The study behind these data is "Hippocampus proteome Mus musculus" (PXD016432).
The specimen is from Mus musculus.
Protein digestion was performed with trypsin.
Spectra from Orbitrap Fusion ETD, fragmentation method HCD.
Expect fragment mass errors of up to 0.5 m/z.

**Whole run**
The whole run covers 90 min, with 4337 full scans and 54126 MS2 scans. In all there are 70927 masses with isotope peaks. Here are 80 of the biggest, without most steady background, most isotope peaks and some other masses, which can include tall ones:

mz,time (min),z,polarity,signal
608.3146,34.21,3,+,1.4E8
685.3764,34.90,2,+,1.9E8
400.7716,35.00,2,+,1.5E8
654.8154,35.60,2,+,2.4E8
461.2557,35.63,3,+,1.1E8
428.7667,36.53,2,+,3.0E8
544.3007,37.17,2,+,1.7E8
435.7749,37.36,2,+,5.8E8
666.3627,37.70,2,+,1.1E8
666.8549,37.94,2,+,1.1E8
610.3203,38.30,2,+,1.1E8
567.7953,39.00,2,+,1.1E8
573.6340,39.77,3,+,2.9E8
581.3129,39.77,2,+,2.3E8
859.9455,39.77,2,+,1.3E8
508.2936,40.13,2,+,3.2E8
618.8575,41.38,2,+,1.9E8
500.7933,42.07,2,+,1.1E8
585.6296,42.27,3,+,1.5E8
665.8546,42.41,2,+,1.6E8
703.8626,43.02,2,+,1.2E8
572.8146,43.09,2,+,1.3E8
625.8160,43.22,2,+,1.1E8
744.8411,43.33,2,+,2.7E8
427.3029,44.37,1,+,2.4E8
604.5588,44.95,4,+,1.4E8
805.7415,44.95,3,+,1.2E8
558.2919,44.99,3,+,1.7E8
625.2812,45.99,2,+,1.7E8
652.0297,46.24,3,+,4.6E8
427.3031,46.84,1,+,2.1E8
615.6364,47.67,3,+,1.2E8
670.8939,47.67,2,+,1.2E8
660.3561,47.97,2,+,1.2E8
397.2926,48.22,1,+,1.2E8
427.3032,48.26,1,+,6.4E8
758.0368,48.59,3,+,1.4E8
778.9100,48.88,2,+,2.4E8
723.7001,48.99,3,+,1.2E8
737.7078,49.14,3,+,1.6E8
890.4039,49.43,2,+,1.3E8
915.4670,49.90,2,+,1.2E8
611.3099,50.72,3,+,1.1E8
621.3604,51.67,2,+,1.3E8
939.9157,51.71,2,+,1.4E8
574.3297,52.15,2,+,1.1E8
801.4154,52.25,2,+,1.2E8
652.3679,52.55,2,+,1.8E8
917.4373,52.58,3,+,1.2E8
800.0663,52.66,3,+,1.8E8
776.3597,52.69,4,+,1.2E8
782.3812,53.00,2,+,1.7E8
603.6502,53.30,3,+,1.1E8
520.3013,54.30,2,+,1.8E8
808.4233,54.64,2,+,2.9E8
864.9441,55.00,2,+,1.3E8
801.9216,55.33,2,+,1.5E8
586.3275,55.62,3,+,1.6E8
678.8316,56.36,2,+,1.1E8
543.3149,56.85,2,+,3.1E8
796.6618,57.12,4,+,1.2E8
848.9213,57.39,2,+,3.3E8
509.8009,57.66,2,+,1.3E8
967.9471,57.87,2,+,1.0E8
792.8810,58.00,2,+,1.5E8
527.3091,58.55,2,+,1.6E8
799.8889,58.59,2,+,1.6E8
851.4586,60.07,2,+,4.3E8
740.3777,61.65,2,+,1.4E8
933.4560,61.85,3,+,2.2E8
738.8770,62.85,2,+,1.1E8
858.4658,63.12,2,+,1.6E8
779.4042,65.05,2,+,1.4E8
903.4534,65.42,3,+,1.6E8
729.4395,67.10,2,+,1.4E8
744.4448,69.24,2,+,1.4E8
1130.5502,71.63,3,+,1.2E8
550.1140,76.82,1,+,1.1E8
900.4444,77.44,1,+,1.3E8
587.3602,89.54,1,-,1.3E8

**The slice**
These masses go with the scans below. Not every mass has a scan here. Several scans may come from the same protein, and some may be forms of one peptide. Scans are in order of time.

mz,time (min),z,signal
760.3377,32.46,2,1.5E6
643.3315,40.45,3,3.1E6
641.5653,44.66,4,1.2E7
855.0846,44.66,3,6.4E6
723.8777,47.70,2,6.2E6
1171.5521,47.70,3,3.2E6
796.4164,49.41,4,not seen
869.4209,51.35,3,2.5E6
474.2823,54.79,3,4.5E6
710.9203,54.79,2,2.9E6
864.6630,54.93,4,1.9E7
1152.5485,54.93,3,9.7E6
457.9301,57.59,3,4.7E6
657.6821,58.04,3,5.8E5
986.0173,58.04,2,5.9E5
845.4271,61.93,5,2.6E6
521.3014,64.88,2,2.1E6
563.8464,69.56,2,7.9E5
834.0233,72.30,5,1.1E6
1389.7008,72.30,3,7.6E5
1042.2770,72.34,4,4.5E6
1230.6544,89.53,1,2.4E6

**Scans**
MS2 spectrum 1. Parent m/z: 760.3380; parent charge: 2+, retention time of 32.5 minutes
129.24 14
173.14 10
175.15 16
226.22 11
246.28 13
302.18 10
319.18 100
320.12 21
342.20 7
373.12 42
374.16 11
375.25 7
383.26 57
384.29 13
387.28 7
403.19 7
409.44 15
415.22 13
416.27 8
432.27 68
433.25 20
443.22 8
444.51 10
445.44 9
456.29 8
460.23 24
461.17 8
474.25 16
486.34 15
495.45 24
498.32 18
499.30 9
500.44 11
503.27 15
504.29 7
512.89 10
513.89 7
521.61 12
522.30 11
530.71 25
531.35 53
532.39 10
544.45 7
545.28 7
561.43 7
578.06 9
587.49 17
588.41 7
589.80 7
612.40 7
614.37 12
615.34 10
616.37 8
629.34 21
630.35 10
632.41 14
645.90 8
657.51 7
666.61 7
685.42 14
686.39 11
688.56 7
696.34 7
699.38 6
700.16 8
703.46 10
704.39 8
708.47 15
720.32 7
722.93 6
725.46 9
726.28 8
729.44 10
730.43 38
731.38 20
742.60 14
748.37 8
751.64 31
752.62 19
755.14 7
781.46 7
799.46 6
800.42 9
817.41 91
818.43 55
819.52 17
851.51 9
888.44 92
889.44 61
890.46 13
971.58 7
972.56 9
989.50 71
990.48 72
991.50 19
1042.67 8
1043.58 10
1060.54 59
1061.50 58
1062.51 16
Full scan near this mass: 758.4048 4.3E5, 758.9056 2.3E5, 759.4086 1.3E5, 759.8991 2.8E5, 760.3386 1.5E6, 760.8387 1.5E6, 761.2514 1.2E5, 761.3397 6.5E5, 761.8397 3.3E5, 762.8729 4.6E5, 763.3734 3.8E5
Best candidate: QEEGSTSQEGGGTPR
Probability correct: 80%
Not ruled out: -
Source protein: Nucleolar protein 12 (Nol12, B7ZCM5), if the peptide is right
Peak identities:
- 888.44: y_9
- 989.50: y_10
- 889.44: y_9 isotope
- 531.35: b_5
- 373.12: y_3
- 751.64: p-H2O++
- 495.45: y_10++
- 175.15: y_1
- 503.27: a_5
- 632.41: b_6
- 614.37: b_6-H2O
- 374.16: y_3 isotope
- 532.39: b_5 isotope
- 696.34: y_14++
- 971.58: y_10-H2O
- 544.45: y_6
- 387.28: b_3

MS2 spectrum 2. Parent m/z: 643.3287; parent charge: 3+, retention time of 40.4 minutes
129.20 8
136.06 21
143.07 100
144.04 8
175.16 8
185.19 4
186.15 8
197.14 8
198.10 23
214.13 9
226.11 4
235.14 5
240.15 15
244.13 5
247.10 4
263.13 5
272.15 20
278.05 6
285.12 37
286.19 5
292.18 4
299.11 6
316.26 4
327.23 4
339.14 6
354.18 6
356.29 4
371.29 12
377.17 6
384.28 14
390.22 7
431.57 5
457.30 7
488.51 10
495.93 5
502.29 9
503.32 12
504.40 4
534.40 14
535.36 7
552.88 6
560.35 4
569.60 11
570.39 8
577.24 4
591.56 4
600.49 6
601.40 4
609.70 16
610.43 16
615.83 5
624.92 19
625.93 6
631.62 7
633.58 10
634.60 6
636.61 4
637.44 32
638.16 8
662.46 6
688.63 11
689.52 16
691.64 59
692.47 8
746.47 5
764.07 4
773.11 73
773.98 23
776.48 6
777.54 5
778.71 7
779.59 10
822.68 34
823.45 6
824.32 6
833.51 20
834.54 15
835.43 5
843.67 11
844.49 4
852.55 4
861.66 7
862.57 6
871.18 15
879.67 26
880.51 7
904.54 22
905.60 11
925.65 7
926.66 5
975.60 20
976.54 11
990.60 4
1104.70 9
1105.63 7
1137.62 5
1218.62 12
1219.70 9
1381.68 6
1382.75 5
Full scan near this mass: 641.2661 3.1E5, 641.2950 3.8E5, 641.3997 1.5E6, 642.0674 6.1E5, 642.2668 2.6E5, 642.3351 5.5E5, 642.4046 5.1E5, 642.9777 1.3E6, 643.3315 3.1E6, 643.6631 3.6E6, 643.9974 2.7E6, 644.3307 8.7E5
Best candidate: (cam)-INVYYNEAAGNKYVPR
Probability correct: 85%
Not ruled out: -
Source protein: Tubulin beta-2A chain (Tubb2a, Q7TMM9)
Peak identities:
- 143.07: a_1
- 773.11: y_13++
- 691.64: y_12++
- 285.12: b_2
- 822.68: y_14++
- 637.44: p-H2O+++
- 879.67: y_15++
- 904.54: y_8
- 136.06: Y immonium
- 833.51: y_7
- 975.60: y_9
- 272.15: y_2
- 624.92: b_11-H2O++
- 609.70: y_11++
- 534.40: y_4
- 384.28: b_3
- 1218.62: y_11
- 371.29: y_3
- 905.60: y_8 isotope
- 976.54: y_9 isotope
- 488.51: y_9++
- 779.59: b_13++
- 1219.70: y_11 isotope
- 1104.70: y_10
- 175.16: y_1
- 186.15: y_3++
- 1105.63: y_10 isotope
- 552.88: y_10++
- 662.46: y_5
- 776.48: y_6
- 1381.68: y_12
- 1382.75: y_12 isotope
- 356.29: a_3

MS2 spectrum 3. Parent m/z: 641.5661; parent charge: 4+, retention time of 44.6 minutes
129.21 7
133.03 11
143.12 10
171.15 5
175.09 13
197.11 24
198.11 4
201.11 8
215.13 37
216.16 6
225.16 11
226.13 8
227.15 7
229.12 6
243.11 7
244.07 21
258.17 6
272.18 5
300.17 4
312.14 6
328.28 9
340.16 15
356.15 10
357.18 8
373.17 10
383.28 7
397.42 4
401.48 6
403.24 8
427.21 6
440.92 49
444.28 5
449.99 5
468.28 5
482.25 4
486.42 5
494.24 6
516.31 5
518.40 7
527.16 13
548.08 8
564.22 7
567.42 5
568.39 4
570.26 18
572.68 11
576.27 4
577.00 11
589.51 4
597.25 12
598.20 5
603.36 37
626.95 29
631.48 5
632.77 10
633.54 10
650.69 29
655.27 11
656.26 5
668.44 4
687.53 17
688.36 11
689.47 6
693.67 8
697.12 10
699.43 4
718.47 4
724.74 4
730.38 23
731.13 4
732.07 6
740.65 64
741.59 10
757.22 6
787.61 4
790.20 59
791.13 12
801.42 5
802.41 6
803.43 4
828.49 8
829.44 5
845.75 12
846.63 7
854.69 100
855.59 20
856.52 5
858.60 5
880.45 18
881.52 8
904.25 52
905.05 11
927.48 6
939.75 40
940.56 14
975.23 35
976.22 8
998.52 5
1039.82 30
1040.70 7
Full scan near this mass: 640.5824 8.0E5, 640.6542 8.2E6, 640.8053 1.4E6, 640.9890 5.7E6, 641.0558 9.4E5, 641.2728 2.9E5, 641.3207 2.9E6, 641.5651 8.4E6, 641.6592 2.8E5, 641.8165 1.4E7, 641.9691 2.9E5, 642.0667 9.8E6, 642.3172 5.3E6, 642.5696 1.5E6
Best candidate: EIDQEAAVEVSQLRDPQHDLDR
Probability correct: 99%
Not ruled out: -
Source protein: Cytochrome b-c1 complex subunit Rieske, mitochondrial (Uqcrfs1, Q9CR68)
Peak identities:
- 854.69: y_14++
- 740.65: y_12++
- 790.20: y_13++
- 904.25: y_15++
- 440.92: y_7++
- 939.75: y_16++
- 603.36: y_15+++
- 215.13: a_2
- 975.23: y_17++
- 1039.82: y_18++
- 650.69: b_12++ or y_17+++
- 626.95: y_16+++
- 880.45: y_7
- 570.26: y_14+++
- 340.16: b_3-H2O
- 527.16: y_13+++
- 175.09: y_1
- 597.25: b_5-H2O or y_15-H2O+++
- 225.16: b_2-H2O
- 655.27: y_5
- 697.12: y_11++
- 328.28: y_5++
- 403.24: y_3
- 881.52: y_7 isotope
- 518.40: y_4
- 243.11: b_2
- 757.22: b_7
- 656.26: y_5 isotope
- 272.18: y_2-H2O

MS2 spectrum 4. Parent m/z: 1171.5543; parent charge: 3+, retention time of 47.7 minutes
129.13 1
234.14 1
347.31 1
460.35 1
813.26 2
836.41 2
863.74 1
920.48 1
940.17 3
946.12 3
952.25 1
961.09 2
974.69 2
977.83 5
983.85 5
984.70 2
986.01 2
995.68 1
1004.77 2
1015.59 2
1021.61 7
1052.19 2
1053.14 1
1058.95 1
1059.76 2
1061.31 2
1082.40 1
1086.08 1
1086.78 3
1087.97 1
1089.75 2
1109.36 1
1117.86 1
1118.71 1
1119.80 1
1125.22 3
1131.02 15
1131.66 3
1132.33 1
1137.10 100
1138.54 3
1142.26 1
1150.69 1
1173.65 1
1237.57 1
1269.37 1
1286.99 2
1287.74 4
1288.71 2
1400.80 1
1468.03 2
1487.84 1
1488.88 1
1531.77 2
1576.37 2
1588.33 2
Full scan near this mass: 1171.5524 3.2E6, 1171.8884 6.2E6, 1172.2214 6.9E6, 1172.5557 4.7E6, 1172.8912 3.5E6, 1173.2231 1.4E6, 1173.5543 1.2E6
Best candidate: KESESC(cam)DC(cam)LQGFQLTHSLGGGTGSGM(cam)GTLLISK
Probability correct: 25%
Not ruled out: KESESC(cam)DC(cam)LQGFQLTH(cam)SLGGGTGSGMGTLLISK, 5%
Source protein: Tubulin beta-2A chain (Tubb2a, Q7TMM9) (or a close relative), if the peptide is right
Peak identities (best match):
- 1137.10: b_21-H2O++
- 1138.54: y_23++
- 1004.77: b_17++
- 961.09: b_16++
- 1061.31: b_18++
- 1089.75: b_19++

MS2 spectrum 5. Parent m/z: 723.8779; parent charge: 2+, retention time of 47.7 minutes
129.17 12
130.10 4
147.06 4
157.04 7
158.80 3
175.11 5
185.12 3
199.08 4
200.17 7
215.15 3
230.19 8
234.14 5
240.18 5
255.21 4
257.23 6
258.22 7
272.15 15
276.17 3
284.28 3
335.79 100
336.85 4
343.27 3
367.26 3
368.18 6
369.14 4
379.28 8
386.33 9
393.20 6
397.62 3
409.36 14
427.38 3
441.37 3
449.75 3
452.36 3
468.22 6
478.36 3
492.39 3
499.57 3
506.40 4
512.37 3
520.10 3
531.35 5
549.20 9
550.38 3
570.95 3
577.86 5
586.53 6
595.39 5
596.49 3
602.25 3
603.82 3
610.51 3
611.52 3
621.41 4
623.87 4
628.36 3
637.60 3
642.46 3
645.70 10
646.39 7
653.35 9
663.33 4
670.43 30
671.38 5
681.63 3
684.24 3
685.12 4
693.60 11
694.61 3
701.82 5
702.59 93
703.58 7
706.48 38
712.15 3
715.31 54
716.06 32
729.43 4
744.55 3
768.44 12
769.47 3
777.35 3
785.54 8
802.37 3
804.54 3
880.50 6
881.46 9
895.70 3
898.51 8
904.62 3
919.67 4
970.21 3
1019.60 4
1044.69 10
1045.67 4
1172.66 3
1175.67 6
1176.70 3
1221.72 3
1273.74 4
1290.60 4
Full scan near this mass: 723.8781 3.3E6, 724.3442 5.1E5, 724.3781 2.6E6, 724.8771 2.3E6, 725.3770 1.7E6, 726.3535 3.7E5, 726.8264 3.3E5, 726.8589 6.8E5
Best candidate: (carb)-LTQYIDGQGRPR
Probability correct: 90%
Not ruled out: -
Source protein: Calcium/calmodulin-dependent protein kinase type II subunit beta (Camk2b, P28652) (or a close relative)
Peak identities:
- 335.79: y_6++
- 715.31: p-H2O++
- 670.43: y_6
- 272.15: y_2
- 768.44: y_7-NH3
- 129.17: a_1
- 645.70: y_11++ or b_5-NH3
- 1044.69: y_9-NH3
- 549.20: b_4
- 386.33: b_3
- 653.35: y_6-NH3
- 881.46: y_8-NH3
- 898.51: y_8
- 230.19: a_2
- 785.54: y_7
- 258.22: b_2
- 368.18: b_3-H2O
- 880.50: y_8-H2O
- 1175.67: b_10
- 671.38: y_6 isotope
- 175.11: y_1
- 240.18: b_2-H2O
- 1019.60: b_9
- 255.21: y_2-NH3
- 1290.60: y_11
- 1045.67: y_9-NH3 isotope
- 1273.74: y_11-NH3
- 777.35: b_6
- 1172.66: y_10-NH3
- 1176.70: b_10 isotope
- 769.47: y_7-NH3 isotope
- 550.38: b_4 isotope

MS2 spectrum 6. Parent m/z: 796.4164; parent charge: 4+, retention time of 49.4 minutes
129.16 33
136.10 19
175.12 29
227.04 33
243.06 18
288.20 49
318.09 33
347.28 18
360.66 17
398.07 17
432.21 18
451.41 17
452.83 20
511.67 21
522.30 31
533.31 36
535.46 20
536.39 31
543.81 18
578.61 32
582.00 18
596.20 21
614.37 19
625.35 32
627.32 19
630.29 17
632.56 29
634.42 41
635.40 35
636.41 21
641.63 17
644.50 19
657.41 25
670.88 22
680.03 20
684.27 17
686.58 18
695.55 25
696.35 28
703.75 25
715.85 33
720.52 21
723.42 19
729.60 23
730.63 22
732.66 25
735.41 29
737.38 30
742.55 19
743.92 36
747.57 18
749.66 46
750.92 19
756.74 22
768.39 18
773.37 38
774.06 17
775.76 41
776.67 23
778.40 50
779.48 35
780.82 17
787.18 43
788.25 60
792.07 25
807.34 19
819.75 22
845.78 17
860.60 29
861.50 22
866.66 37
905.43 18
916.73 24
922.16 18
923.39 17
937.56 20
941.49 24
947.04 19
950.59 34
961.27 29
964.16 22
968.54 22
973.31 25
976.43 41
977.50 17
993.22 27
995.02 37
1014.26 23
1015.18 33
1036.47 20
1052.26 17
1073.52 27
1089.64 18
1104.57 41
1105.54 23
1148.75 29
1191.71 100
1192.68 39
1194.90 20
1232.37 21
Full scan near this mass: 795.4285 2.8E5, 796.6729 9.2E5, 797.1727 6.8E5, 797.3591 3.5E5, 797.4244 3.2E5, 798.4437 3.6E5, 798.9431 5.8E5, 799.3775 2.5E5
Best candidate: (carb)-NSKPIHTTILNPHVHVIGEDAAC(cam)IAYIR
Probability correct: 80%
Not ruled out: -
Source protein: Calcium/calmodulin-dependent protein kinase type II subunit beta (Camk2b, P28652) (or a close relative), if the peptide is right
Peak identities:
- 788.25: y_21+++
- 288.20: y_2
- 773.37: b_21+++
- 866.66: y_7
- 578.61: b_15+++
- 522.30: y_4
- 175.12: y_1
- 961.27: y_17++
- 1148.75: b_10
- 792.07: p-H2O++++
- 973.31: b_17++
- 916.73: b_16++
- 1232.37: y_22++
- 720.52: b_6
- 937.56: y_8
- 1194.90: b_22++
- 136.10: Y immonium
- 905.43: b_8-NH3 or y_24+++
- 451.41: y_3
- 360.66: b_6++

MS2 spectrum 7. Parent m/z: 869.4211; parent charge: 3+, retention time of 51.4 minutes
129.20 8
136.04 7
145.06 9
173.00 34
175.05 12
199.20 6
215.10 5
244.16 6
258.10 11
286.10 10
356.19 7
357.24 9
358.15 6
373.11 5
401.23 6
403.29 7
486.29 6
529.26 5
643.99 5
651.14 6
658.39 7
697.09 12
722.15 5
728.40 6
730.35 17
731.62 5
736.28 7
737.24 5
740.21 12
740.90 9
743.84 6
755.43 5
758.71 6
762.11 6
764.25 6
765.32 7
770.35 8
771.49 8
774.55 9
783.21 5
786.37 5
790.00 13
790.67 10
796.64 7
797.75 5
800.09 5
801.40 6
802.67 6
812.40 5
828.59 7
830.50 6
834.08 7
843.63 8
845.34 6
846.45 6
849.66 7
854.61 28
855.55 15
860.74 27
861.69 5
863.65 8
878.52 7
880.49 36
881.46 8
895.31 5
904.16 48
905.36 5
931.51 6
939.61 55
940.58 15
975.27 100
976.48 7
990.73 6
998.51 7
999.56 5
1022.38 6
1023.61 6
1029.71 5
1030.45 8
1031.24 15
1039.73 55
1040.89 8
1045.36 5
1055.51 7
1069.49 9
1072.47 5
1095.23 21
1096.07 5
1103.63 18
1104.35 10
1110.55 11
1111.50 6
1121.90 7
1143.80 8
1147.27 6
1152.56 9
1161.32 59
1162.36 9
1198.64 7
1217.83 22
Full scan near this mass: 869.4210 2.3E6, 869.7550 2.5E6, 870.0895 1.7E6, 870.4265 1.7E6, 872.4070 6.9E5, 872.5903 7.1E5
Compared with scan 3, the neutral mass is about 43.01 Da heavier. Shared peaks include scan 3's y_7, y_12++, y_13++, y_14++, y_15++, y_16++, y_17++ and y_18++. Moved by the same mass: scan 3's b_2 to 286.10.
Best candidate: (carb)-EIDQEAAVEVSQLRDPQHDLDR
Probability correct: 90%
Not ruled out: -
Source protein: Cytochrome b-c1 complex subunit Rieske, mitochondrial (Uqcrfs1, Q9CR68)
Peak identities:
- 975.27: y_17++
- 1161.32: y_20++
- 1039.73: y_18++
- 939.61: y_16++
- 904.16: y_15++
- 880.49: y_7
- 173.00: b_1
- 854.61: y_14++
- 1217.83: y_21++
- 1103.63: y_19++
- 790.00: y_13++
- 175.05: y_1
- 697.09: y_11++ or b_18+++
- 740.21: y_12++
- 258.10: a_2
- 1110.55: b_10-NH3
- 286.10: b_2
- 145.06: a_1
- 774.55: y_20+++
- 765.32: y_6-H2O
- 403.29: y_3
- 401.23: b_3
- 1111.50: b_10-NH3 isotope
- 529.26: b_4
- 373.11: a_3

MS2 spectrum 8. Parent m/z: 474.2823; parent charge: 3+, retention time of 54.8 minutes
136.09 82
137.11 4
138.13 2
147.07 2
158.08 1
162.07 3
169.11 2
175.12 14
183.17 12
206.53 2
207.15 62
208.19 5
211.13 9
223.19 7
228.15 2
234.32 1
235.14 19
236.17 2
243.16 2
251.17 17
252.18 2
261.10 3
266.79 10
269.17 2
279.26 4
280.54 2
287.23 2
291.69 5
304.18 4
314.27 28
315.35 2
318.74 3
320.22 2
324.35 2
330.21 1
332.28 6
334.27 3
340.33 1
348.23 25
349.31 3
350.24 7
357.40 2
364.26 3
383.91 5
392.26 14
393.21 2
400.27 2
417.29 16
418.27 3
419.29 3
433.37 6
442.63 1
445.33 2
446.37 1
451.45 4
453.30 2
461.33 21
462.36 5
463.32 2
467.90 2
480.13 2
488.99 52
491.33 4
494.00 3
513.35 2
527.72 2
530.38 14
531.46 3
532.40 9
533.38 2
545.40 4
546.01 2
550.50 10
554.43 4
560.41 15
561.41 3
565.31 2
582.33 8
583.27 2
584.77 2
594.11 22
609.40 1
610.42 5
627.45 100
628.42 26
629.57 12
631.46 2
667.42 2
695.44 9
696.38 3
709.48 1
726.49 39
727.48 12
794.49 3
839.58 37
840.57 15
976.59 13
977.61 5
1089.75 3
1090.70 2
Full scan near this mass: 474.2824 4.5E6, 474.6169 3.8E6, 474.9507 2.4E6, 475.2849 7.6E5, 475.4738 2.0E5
Best candidate: YAPLHLVPLIER
Probability correct: 99%
Not ruled out: -
Source protein: Cytoplasmic FMR1-interacting protein 2 (Cyfip2, Q5SQX6) (or a close relative)
Peak identities:
- 627.45: y_5
- 136.09: Y immonium
- 207.15: a_2
- 488.99: y_8++
- 726.49: y_6
- 839.58: y_7
- 314.27: y_5++ or b_3-H2O
- 628.42: y_5 isotope
- 348.23: b_6++
- 594.11: y_10++
- 235.14: b_2
- 417.29: y_3
- 840.57: y_7 isotope
- 530.38: y_4
- 175.12: y_1
- 976.59: y_8
- 727.48: y_6 isotope
- 550.50: b_10-H2O++
- 695.44: b_6
- 582.33: b_5
- 332.28: b_3
- 977.61: y_8 isotope
- 610.42: y_5-NH3
- 291.69: b_5++
- 545.40: y_9++
- 696.38: b_6 isotope
- 794.49: b_7
- 531.46: y_4 isotope
- 418.27: y_3 isotope
- 1089.75: y_9
- 445.33: b_4
- 400.27: y_3-NH3
- 583.27: b_5 isotope
- 1090.70: y_9 isotope

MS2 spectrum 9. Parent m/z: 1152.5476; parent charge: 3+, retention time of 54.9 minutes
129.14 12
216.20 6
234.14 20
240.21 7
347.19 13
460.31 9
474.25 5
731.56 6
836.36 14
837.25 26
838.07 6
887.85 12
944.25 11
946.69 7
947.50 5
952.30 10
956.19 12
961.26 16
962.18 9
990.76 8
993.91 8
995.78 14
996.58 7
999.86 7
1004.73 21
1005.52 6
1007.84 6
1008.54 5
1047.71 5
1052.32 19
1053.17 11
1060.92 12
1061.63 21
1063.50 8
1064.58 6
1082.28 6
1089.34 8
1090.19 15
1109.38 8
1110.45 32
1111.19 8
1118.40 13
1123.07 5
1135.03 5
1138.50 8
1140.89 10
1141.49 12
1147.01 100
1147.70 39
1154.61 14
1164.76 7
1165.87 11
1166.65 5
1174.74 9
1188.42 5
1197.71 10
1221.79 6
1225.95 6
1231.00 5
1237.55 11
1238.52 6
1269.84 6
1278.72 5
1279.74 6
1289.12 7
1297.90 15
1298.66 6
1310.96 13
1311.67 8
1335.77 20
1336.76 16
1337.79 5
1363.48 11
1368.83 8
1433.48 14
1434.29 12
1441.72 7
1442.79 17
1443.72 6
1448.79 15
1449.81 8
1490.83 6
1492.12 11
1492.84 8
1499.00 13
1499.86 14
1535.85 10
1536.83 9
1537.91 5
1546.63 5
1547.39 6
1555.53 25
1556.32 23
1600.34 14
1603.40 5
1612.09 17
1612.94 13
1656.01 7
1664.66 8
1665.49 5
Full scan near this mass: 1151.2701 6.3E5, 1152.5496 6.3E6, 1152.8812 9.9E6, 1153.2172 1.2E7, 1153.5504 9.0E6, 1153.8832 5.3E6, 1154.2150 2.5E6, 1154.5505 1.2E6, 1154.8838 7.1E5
Best candidate: KESESC(cam)DC(cam)LQGFQLTHSLGGGTGSGMGTLLISK
Probability correct: 99%
Not ruled out: -
Source protein: Tubulin beta-2A chain (Tubb2a, Q7TMM9) (or a close relative)
Peak identities:
- 1147.70: y_12-NH3
- 1110.45: y_23++
- 837.25: y_18++
- 1555.53: b_30++
- 1004.73: b_17++
- 234.14: y_2
- 1335.77: y_15
- 1612.09: b_31++
- 1336.76: y_15 isotope
- 961.26: b_16++
- 1297.90: b_25++
- 1448.79: y_16
- 836.36: b_7
- 1499.00: b_29++
- 347.19: y_3
- 1310.96: y_26++
- 1118.40: b_20++
- 129.14: y_1-H2O
- 887.85: y_19++
- 1492.12: y_29++
- 944.25: y_20++
- 1237.55: b_10
- 1363.48: b_26++
- 1535.85: y_17
- 1536.83: y_17 isotope
- 460.31: y_4
- 1063.50: y_11
- 1109.38: b_9
- 1449.81: y_16 isotope
- 1441.72: b_12
- 1164.76: y_12
- 240.21: b_2-H2O
- 731.56: y_7
- 1238.52: b_10 isotope
- 216.20: y_2-H2O
- 1064.58: y_11 isotope
- 1278.72: y_14
- 1231.00: y_25++
- 474.25: b_4

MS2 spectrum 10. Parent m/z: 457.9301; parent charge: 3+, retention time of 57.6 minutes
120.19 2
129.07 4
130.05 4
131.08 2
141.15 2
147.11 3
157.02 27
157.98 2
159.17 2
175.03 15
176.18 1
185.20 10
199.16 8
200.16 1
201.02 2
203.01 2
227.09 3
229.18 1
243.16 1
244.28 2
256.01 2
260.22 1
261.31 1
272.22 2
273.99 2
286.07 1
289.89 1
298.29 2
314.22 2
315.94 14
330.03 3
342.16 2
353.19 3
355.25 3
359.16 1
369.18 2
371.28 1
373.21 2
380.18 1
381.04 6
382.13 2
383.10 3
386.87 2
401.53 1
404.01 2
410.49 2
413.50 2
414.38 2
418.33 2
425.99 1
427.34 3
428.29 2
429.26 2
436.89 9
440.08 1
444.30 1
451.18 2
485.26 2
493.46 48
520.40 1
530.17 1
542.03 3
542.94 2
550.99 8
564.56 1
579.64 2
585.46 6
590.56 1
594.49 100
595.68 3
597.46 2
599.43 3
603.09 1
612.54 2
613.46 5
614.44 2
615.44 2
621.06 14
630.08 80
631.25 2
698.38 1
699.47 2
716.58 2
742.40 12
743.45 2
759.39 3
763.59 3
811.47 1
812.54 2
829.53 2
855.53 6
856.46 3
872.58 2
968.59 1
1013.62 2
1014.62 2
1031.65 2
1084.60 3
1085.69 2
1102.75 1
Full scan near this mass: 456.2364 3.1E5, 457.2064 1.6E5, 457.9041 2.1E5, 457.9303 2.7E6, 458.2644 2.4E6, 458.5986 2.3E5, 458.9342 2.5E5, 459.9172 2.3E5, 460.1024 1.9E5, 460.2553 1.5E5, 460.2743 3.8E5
Best candidate: (carb)-SIDLNRLITQR
Probability correct: 75%
Not ruled out: -
Source protein: Cytoplasmic FMR1-interacting protein 2 (Cyfip2, Q5SQX6) (or a close relative), if the peptide is right
Peak identities:
- 630.08: y_5
- 157.02: y_1-H2O
- 175.03: y_1
- 621.06: y_10++
- 315.94: y_5++
- 742.40: b_6
- 855.53: b_7
- 856.46: b_7 isotope
- 599.43: b_10++
- 743.45: b_6 isotope
- 1013.62: y_8
- 631.25: y_5 isotope
- 1014.62: y_8 isotope

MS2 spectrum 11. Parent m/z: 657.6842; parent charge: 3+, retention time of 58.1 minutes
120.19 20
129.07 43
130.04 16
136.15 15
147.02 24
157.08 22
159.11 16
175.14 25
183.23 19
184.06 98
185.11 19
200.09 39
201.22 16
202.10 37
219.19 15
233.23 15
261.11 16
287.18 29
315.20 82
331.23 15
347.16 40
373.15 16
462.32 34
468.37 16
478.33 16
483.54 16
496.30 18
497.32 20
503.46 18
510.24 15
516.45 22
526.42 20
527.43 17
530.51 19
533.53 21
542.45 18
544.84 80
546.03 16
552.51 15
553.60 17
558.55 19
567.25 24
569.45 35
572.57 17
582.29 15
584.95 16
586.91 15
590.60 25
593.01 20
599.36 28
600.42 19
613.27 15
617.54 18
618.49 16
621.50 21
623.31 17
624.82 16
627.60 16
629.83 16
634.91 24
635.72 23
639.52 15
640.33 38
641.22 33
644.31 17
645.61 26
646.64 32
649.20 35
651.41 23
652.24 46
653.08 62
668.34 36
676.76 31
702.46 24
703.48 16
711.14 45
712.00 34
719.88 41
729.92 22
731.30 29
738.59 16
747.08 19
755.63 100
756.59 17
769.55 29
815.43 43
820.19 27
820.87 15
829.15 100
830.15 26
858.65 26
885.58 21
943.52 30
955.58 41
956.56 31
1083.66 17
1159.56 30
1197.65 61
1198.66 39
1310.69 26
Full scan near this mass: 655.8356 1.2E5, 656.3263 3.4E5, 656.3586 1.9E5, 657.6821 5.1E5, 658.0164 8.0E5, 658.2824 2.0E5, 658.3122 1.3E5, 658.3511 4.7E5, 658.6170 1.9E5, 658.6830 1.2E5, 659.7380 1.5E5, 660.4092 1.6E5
Best candidate: (carb)-SALFAQINQGESITHALK
Probability correct: 85%
Not ruled out: -
Source protein: Adenylyl cyclase-associated protein 1 (Cap1, P40124)
Peak identities:
- 755.63: y_14++
- 829.15: y_15++
- 184.06: b_2-H2O
- 315.20: b_3
- 1197.65: y_11
- 129.07: y_1-H2O
- 719.88: y_13++
- 955.58: y_9
- 1198.66: y_11 isotope
- 202.10: b_2
- 569.45: y_5
- 462.32: b_4
- 956.56: y_9 isotope
- 769.55: y_7
- 287.18: a_3
- 599.36: y_11++
- 645.61: b_12++
- 1310.69: y_12
- 147.02: y_1
- 885.58: y_16++
- 120.19: F immonium
- 593.01: b_11-H2O++
- 542.45: y_10++
- 1083.66: y_10
- 644.31: b_6-NH3
- 468.37: y_4
- 478.33: y_9++
- 820.87: b_15++
- 331.23: y_3

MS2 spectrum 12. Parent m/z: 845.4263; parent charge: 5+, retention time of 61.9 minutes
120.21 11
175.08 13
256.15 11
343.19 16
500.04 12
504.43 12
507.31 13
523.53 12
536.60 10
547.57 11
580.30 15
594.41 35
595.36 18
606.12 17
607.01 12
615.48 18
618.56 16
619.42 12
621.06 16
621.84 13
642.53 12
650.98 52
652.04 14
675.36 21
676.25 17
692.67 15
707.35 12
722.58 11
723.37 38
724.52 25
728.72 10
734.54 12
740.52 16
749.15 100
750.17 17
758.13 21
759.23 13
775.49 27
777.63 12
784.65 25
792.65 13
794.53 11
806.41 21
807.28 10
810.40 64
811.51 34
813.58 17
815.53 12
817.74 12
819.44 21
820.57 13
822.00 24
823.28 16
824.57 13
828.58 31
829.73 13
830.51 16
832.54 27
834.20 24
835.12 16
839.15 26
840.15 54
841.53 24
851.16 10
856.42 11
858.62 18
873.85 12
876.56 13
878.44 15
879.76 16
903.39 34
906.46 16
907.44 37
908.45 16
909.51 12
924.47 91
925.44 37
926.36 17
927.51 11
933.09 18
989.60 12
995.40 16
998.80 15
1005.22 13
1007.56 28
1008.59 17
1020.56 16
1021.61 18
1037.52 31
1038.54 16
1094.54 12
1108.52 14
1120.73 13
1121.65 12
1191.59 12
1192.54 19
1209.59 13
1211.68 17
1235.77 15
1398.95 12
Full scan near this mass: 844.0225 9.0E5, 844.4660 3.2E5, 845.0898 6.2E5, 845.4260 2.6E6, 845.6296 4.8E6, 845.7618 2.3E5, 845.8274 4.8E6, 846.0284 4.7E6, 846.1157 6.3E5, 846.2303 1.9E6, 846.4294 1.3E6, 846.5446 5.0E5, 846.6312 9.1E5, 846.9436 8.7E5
Best candidate: no reliable match

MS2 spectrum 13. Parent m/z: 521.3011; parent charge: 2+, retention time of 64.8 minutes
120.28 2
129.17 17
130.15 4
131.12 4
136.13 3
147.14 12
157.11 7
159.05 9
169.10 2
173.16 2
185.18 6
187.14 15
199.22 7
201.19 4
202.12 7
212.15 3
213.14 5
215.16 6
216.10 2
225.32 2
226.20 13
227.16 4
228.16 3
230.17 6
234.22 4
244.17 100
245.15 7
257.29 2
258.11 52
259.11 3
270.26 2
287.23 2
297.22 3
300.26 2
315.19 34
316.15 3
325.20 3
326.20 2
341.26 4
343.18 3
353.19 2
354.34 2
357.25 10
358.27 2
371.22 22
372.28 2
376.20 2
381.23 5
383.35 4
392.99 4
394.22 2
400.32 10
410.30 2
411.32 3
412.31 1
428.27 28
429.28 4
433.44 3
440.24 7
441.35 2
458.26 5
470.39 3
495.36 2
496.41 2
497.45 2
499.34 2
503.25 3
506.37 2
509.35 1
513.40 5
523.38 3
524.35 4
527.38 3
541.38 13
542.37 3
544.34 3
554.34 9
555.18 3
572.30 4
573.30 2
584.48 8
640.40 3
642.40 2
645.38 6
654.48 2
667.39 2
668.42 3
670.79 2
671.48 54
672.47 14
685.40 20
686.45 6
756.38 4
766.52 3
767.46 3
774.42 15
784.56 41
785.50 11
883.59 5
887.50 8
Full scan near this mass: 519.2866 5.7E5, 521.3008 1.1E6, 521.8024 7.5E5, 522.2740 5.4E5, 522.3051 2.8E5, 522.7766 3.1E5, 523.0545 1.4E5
Best candidate: (carb)-DVLSNLIPK
Probability correct: 80%
Not ruled out: -
Source protein: Citrate synthase, mitochondrial (Cs, Q9CZU6), if the peptide is right
Peak identities:
- 244.17: y_2
- 671.48: y_6
- 258.11: b_2
- 784.56: y_7
- 371.22: b_3
- 685.40: b_6
- 129.17: y_1-H2O
- 672.47: y_6 isotope
- 226.20: y_2-H2O
- 147.14: y_1
- 785.50: y_7 isotope
- 357.25: y_3
- 159.05: b_1
- 554.34: b_5-H2O
- 584.48: y_5
- 440.24: b_4-H2O
- 686.45: b_6 isotope
- 230.17: a_2
- 883.59: y_8
- 458.26: b_4
- 131.12: a_1
- 572.30: b_5
- 766.52: y_7-H2O
- 343.18: a_3
- 544.34: a_5
- 470.39: y_4
- 668.42: b_6-NH3
- 372.28: b_3 isotope
- 358.27: y_3 isotope
- 573.30: b_5 isotope
- 441.35: b_4-H2O isotope

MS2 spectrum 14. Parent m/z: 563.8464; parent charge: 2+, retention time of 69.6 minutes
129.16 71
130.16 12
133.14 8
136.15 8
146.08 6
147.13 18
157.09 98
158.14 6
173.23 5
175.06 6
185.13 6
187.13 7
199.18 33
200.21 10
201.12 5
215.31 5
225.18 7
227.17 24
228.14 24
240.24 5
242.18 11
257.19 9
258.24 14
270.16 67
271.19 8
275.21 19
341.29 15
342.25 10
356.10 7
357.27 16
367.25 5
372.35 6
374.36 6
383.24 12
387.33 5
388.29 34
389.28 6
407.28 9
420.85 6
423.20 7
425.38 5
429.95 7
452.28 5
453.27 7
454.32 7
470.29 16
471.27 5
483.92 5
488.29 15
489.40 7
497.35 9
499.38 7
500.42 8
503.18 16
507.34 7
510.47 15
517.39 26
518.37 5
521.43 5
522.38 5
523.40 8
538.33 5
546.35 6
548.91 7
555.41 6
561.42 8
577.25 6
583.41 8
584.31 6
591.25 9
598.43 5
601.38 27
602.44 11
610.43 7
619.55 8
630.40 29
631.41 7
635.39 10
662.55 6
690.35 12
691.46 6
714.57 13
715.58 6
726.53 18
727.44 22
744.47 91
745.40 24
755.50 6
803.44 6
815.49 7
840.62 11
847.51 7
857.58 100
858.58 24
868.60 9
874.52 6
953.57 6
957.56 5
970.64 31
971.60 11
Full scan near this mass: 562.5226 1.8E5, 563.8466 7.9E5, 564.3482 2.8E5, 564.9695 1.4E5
Best candidate: (carb)-LLLNLELQK
Probability correct: 90%
Not ruled out: -
Source protein: Spectrin beta chain (Sptbn2, Q68FG2)
Peak identities:
- 857.58: y_7
- 157.09: b_1
- 744.47: y_6
- 129.16: a_1
- 270.16: b_2
- 388.29: y_3
- 970.64: y_8
- 630.40: y_5
- 517.39: y_4
- 745.40: y_6 isotope
- 858.58: y_7 isotope
- 727.44: y_6-NH3
- 275.21: y_2
- 147.13: y_1
- 383.24: b_3
- 971.60: y_8 isotope
- 242.18: a_2
- 257.19: y_2-H2O
- 497.35: b_4
- 499.38: y_4-H2O
- 631.41: y_5 isotope
- 610.43: b_5
- 389.28: y_3 isotope
- 953.57: y_8-NH3
- 518.37: y_4 isotope

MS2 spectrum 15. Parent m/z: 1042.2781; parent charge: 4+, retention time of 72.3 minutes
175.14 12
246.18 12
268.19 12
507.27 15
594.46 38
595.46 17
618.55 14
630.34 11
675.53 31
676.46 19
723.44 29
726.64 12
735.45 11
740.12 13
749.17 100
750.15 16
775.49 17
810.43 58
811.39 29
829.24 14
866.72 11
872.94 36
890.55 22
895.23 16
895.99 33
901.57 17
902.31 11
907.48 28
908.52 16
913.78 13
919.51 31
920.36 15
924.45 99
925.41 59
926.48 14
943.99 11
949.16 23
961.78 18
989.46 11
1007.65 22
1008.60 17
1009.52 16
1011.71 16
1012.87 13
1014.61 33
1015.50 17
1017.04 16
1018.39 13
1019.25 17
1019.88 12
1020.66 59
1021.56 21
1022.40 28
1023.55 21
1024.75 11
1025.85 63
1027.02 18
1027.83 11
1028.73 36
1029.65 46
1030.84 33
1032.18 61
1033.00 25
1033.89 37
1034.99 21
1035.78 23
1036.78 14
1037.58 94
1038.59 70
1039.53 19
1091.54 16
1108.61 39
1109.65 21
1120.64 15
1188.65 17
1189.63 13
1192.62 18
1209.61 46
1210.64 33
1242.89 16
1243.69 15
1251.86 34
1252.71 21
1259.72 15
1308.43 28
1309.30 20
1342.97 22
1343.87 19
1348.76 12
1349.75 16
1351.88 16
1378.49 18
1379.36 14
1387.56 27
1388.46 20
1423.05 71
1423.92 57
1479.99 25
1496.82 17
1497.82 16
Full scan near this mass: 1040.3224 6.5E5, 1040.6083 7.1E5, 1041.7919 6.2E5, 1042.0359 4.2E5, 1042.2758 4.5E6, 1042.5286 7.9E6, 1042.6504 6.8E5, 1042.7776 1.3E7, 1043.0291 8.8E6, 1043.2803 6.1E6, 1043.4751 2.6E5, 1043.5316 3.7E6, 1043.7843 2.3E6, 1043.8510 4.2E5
Best candidate: AALPSHVVTMLDNFPTNLHPMSQLSAAITALNSESNFAR
Probability correct: 99%
Not ruled out: -
Source protein: Citrate synthase, mitochondrial (Cs, Q9CZU6)
Peak identities:
- 749.17: b_14++ or y_21+++
- 924.45: y_8
- 1037.58: y_9
- 1423.05: b_27++
- 1038.59: y_9 isotope
- 925.41: y_8 isotope
- 810.43: y_7
- 1209.61: y_11
- 1108.61: y_10
- 594.46: y_5
- 1251.86: b_23++
- 1210.64: y_11 isotope
- 675.53: b_13++
- 723.44: y_6
- 811.39: y_7 isotope
- 907.48: y_8-NH3
- 1308.43: b_24++
- 1387.56: b_26++
- 1007.65: b_10
- 1109.65: y_10 isotope
- 961.78: b_18++
- 1192.62: y_11-NH3
- 775.49: b_8
- 1496.82: b_14
- 1008.60: b_10 isotope
- 595.46: y_5 isotope
- 1351.88: b_25++
- 1349.75: b_13
- 908.52: y_8-NH3 isotope
- 1497.82: b_14 isotope
- 1091.54: y_10-NH3
- 1120.64: b_11
- 507.27: y_4
- 618.55: b_12++
- 246.18: y_2
- 175.14: y_1

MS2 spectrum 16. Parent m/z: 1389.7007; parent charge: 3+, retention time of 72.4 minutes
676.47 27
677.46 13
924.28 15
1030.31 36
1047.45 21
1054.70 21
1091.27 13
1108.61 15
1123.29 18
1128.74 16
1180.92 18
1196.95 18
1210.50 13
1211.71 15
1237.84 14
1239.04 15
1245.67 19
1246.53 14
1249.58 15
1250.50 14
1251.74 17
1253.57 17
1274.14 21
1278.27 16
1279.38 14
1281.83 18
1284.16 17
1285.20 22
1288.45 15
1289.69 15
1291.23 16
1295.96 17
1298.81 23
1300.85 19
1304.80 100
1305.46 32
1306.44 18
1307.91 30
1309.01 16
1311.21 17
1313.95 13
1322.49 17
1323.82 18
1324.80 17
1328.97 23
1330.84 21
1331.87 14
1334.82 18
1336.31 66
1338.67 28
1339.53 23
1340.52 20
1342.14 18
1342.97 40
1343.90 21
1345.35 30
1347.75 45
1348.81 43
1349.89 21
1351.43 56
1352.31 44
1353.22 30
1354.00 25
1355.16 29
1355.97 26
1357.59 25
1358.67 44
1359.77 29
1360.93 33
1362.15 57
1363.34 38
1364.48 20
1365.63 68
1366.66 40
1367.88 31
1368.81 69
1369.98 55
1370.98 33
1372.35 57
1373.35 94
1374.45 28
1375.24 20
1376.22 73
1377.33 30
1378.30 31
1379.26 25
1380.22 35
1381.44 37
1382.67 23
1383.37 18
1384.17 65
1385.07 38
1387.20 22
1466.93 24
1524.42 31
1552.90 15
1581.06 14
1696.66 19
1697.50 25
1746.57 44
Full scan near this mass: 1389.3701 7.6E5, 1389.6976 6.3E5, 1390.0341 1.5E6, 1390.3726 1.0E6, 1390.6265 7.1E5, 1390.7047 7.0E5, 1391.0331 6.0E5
Best candidate: AALPSHVVTMLDNFPTNLHPMSQLSAAITALN(deam)SESNFAR
Probability correct: 25%
Not ruled out: AALPSHVVTMLDNFPTNLHPMSQLSAAITALNSESN(deam)FAR, 20%; AALPSHVVTMLDNFPTN(deam)LHPMSQLSAAITALNSESNFAR, 15%; AALPSHVVTMLDNFPTNLHPMSQLSAAITALNSESNFAR selected as M+1, 5%
Source protein: Citrate synthase, mitochondrial (Cs, Q9CZU6), if the peptide is right
Peak identities (best match):
- 1304.80: y_36+++
- 1336.31: y_25++
- 1746.57: y_32++
- 1030.31: b_19++
- 1524.42: y_28++
- 676.47: b_7
- 1466.93: y_27++
- 1387.20: b_26++
- 1323.82: y_12
- 1251.74: b_23++
- 1324.80: y_12 isotope
- 1552.90: y_15
- 1581.06: y_29++
- 1210.50: y_11
- 677.46: b_7 isotope

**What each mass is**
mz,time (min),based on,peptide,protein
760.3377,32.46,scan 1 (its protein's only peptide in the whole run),QEEGSTSQEGGGTPR (uncertain),"Nol12, if the peptide is right (rests on one peptide)"
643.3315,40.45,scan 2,(cam)-INVYYNEAAGNKYVPR,Tubb2a
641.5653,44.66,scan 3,EIDQEAAVEVSQLRDPQHDLDR,Uqcrfs1
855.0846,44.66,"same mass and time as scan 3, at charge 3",EIDQEAAVEVSQLRDPQHDLDR,Uqcrfs1
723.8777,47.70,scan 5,(carb)-LTQYIDGQGRPR,Camk2b (or a close relative)
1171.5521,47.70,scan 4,KESESC(cam)DC(cam)LQGFQLTHSLGGGTGSGM(cam)GTLLISK (only a guess),"Tubb2a (or a close relative), if the peptide is right"
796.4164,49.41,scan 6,(carb)-NSKPIHTTILNPHVHVIGEDAAC(cam)IAYIR (uncertain),"Camk2b (or a close relative), if the peptide is right"
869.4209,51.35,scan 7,(carb)-EIDQEAAVEVSQLRDPQHDLDR,Uqcrfs1
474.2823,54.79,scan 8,YAPLHLVPLIER,Cyfip2 (or a close relative)
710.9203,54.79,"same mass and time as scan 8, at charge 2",YAPLHLVPLIER,Cyfip2 (or a close relative)
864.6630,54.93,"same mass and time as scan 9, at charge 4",KESESC(cam)DC(cam)LQGFQLTHSLGGGTGSGMGTLLISK,Tubb2a (or a close relative)
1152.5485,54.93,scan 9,KESESC(cam)DC(cam)LQGFQLTHSLGGGTGSGMGTLLISK,Tubb2a (or a close relative)
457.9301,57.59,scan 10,(carb)-SIDLNRLITQR (uncertain),"Cyfip2 (or a close relative), if the peptide is right"
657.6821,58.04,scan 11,(carb)-SALFAQINQGESITHALK,Cap1
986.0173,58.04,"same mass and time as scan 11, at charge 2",(carb)-SALFAQINQGESITHALK,Cap1
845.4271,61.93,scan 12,no label,-
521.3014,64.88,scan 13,(carb)-DVLSNLIPK (uncertain),"Cs, if the peptide is right"
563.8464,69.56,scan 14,(carb)-LLLNLELQK,Sptbn2
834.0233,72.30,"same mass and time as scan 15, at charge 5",AALPSHVVTMLDNFPTNLHPMSQLSAAITALNSESNFAR,Cs
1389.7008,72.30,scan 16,AALPSHVVTMLDNFPTNLHPMSQLSAAITALN(deam)SESNFAR (only a guess),"Cs, if the peptide is right"
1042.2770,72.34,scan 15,AALPSHVVTMLDNFPTNLHPMSQLSAAITALNSESNFAR,Cs
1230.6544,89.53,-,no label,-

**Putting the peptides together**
- Scans 2 and 9: 2 peptides of Tubulin beta-2A chain (Tubb2a, Q7TMM9). These scans cover residues 47-62 and 122-154 of its 445 residues. 1 of the peptides could also come from a close relative. Scan 4 may belong here too.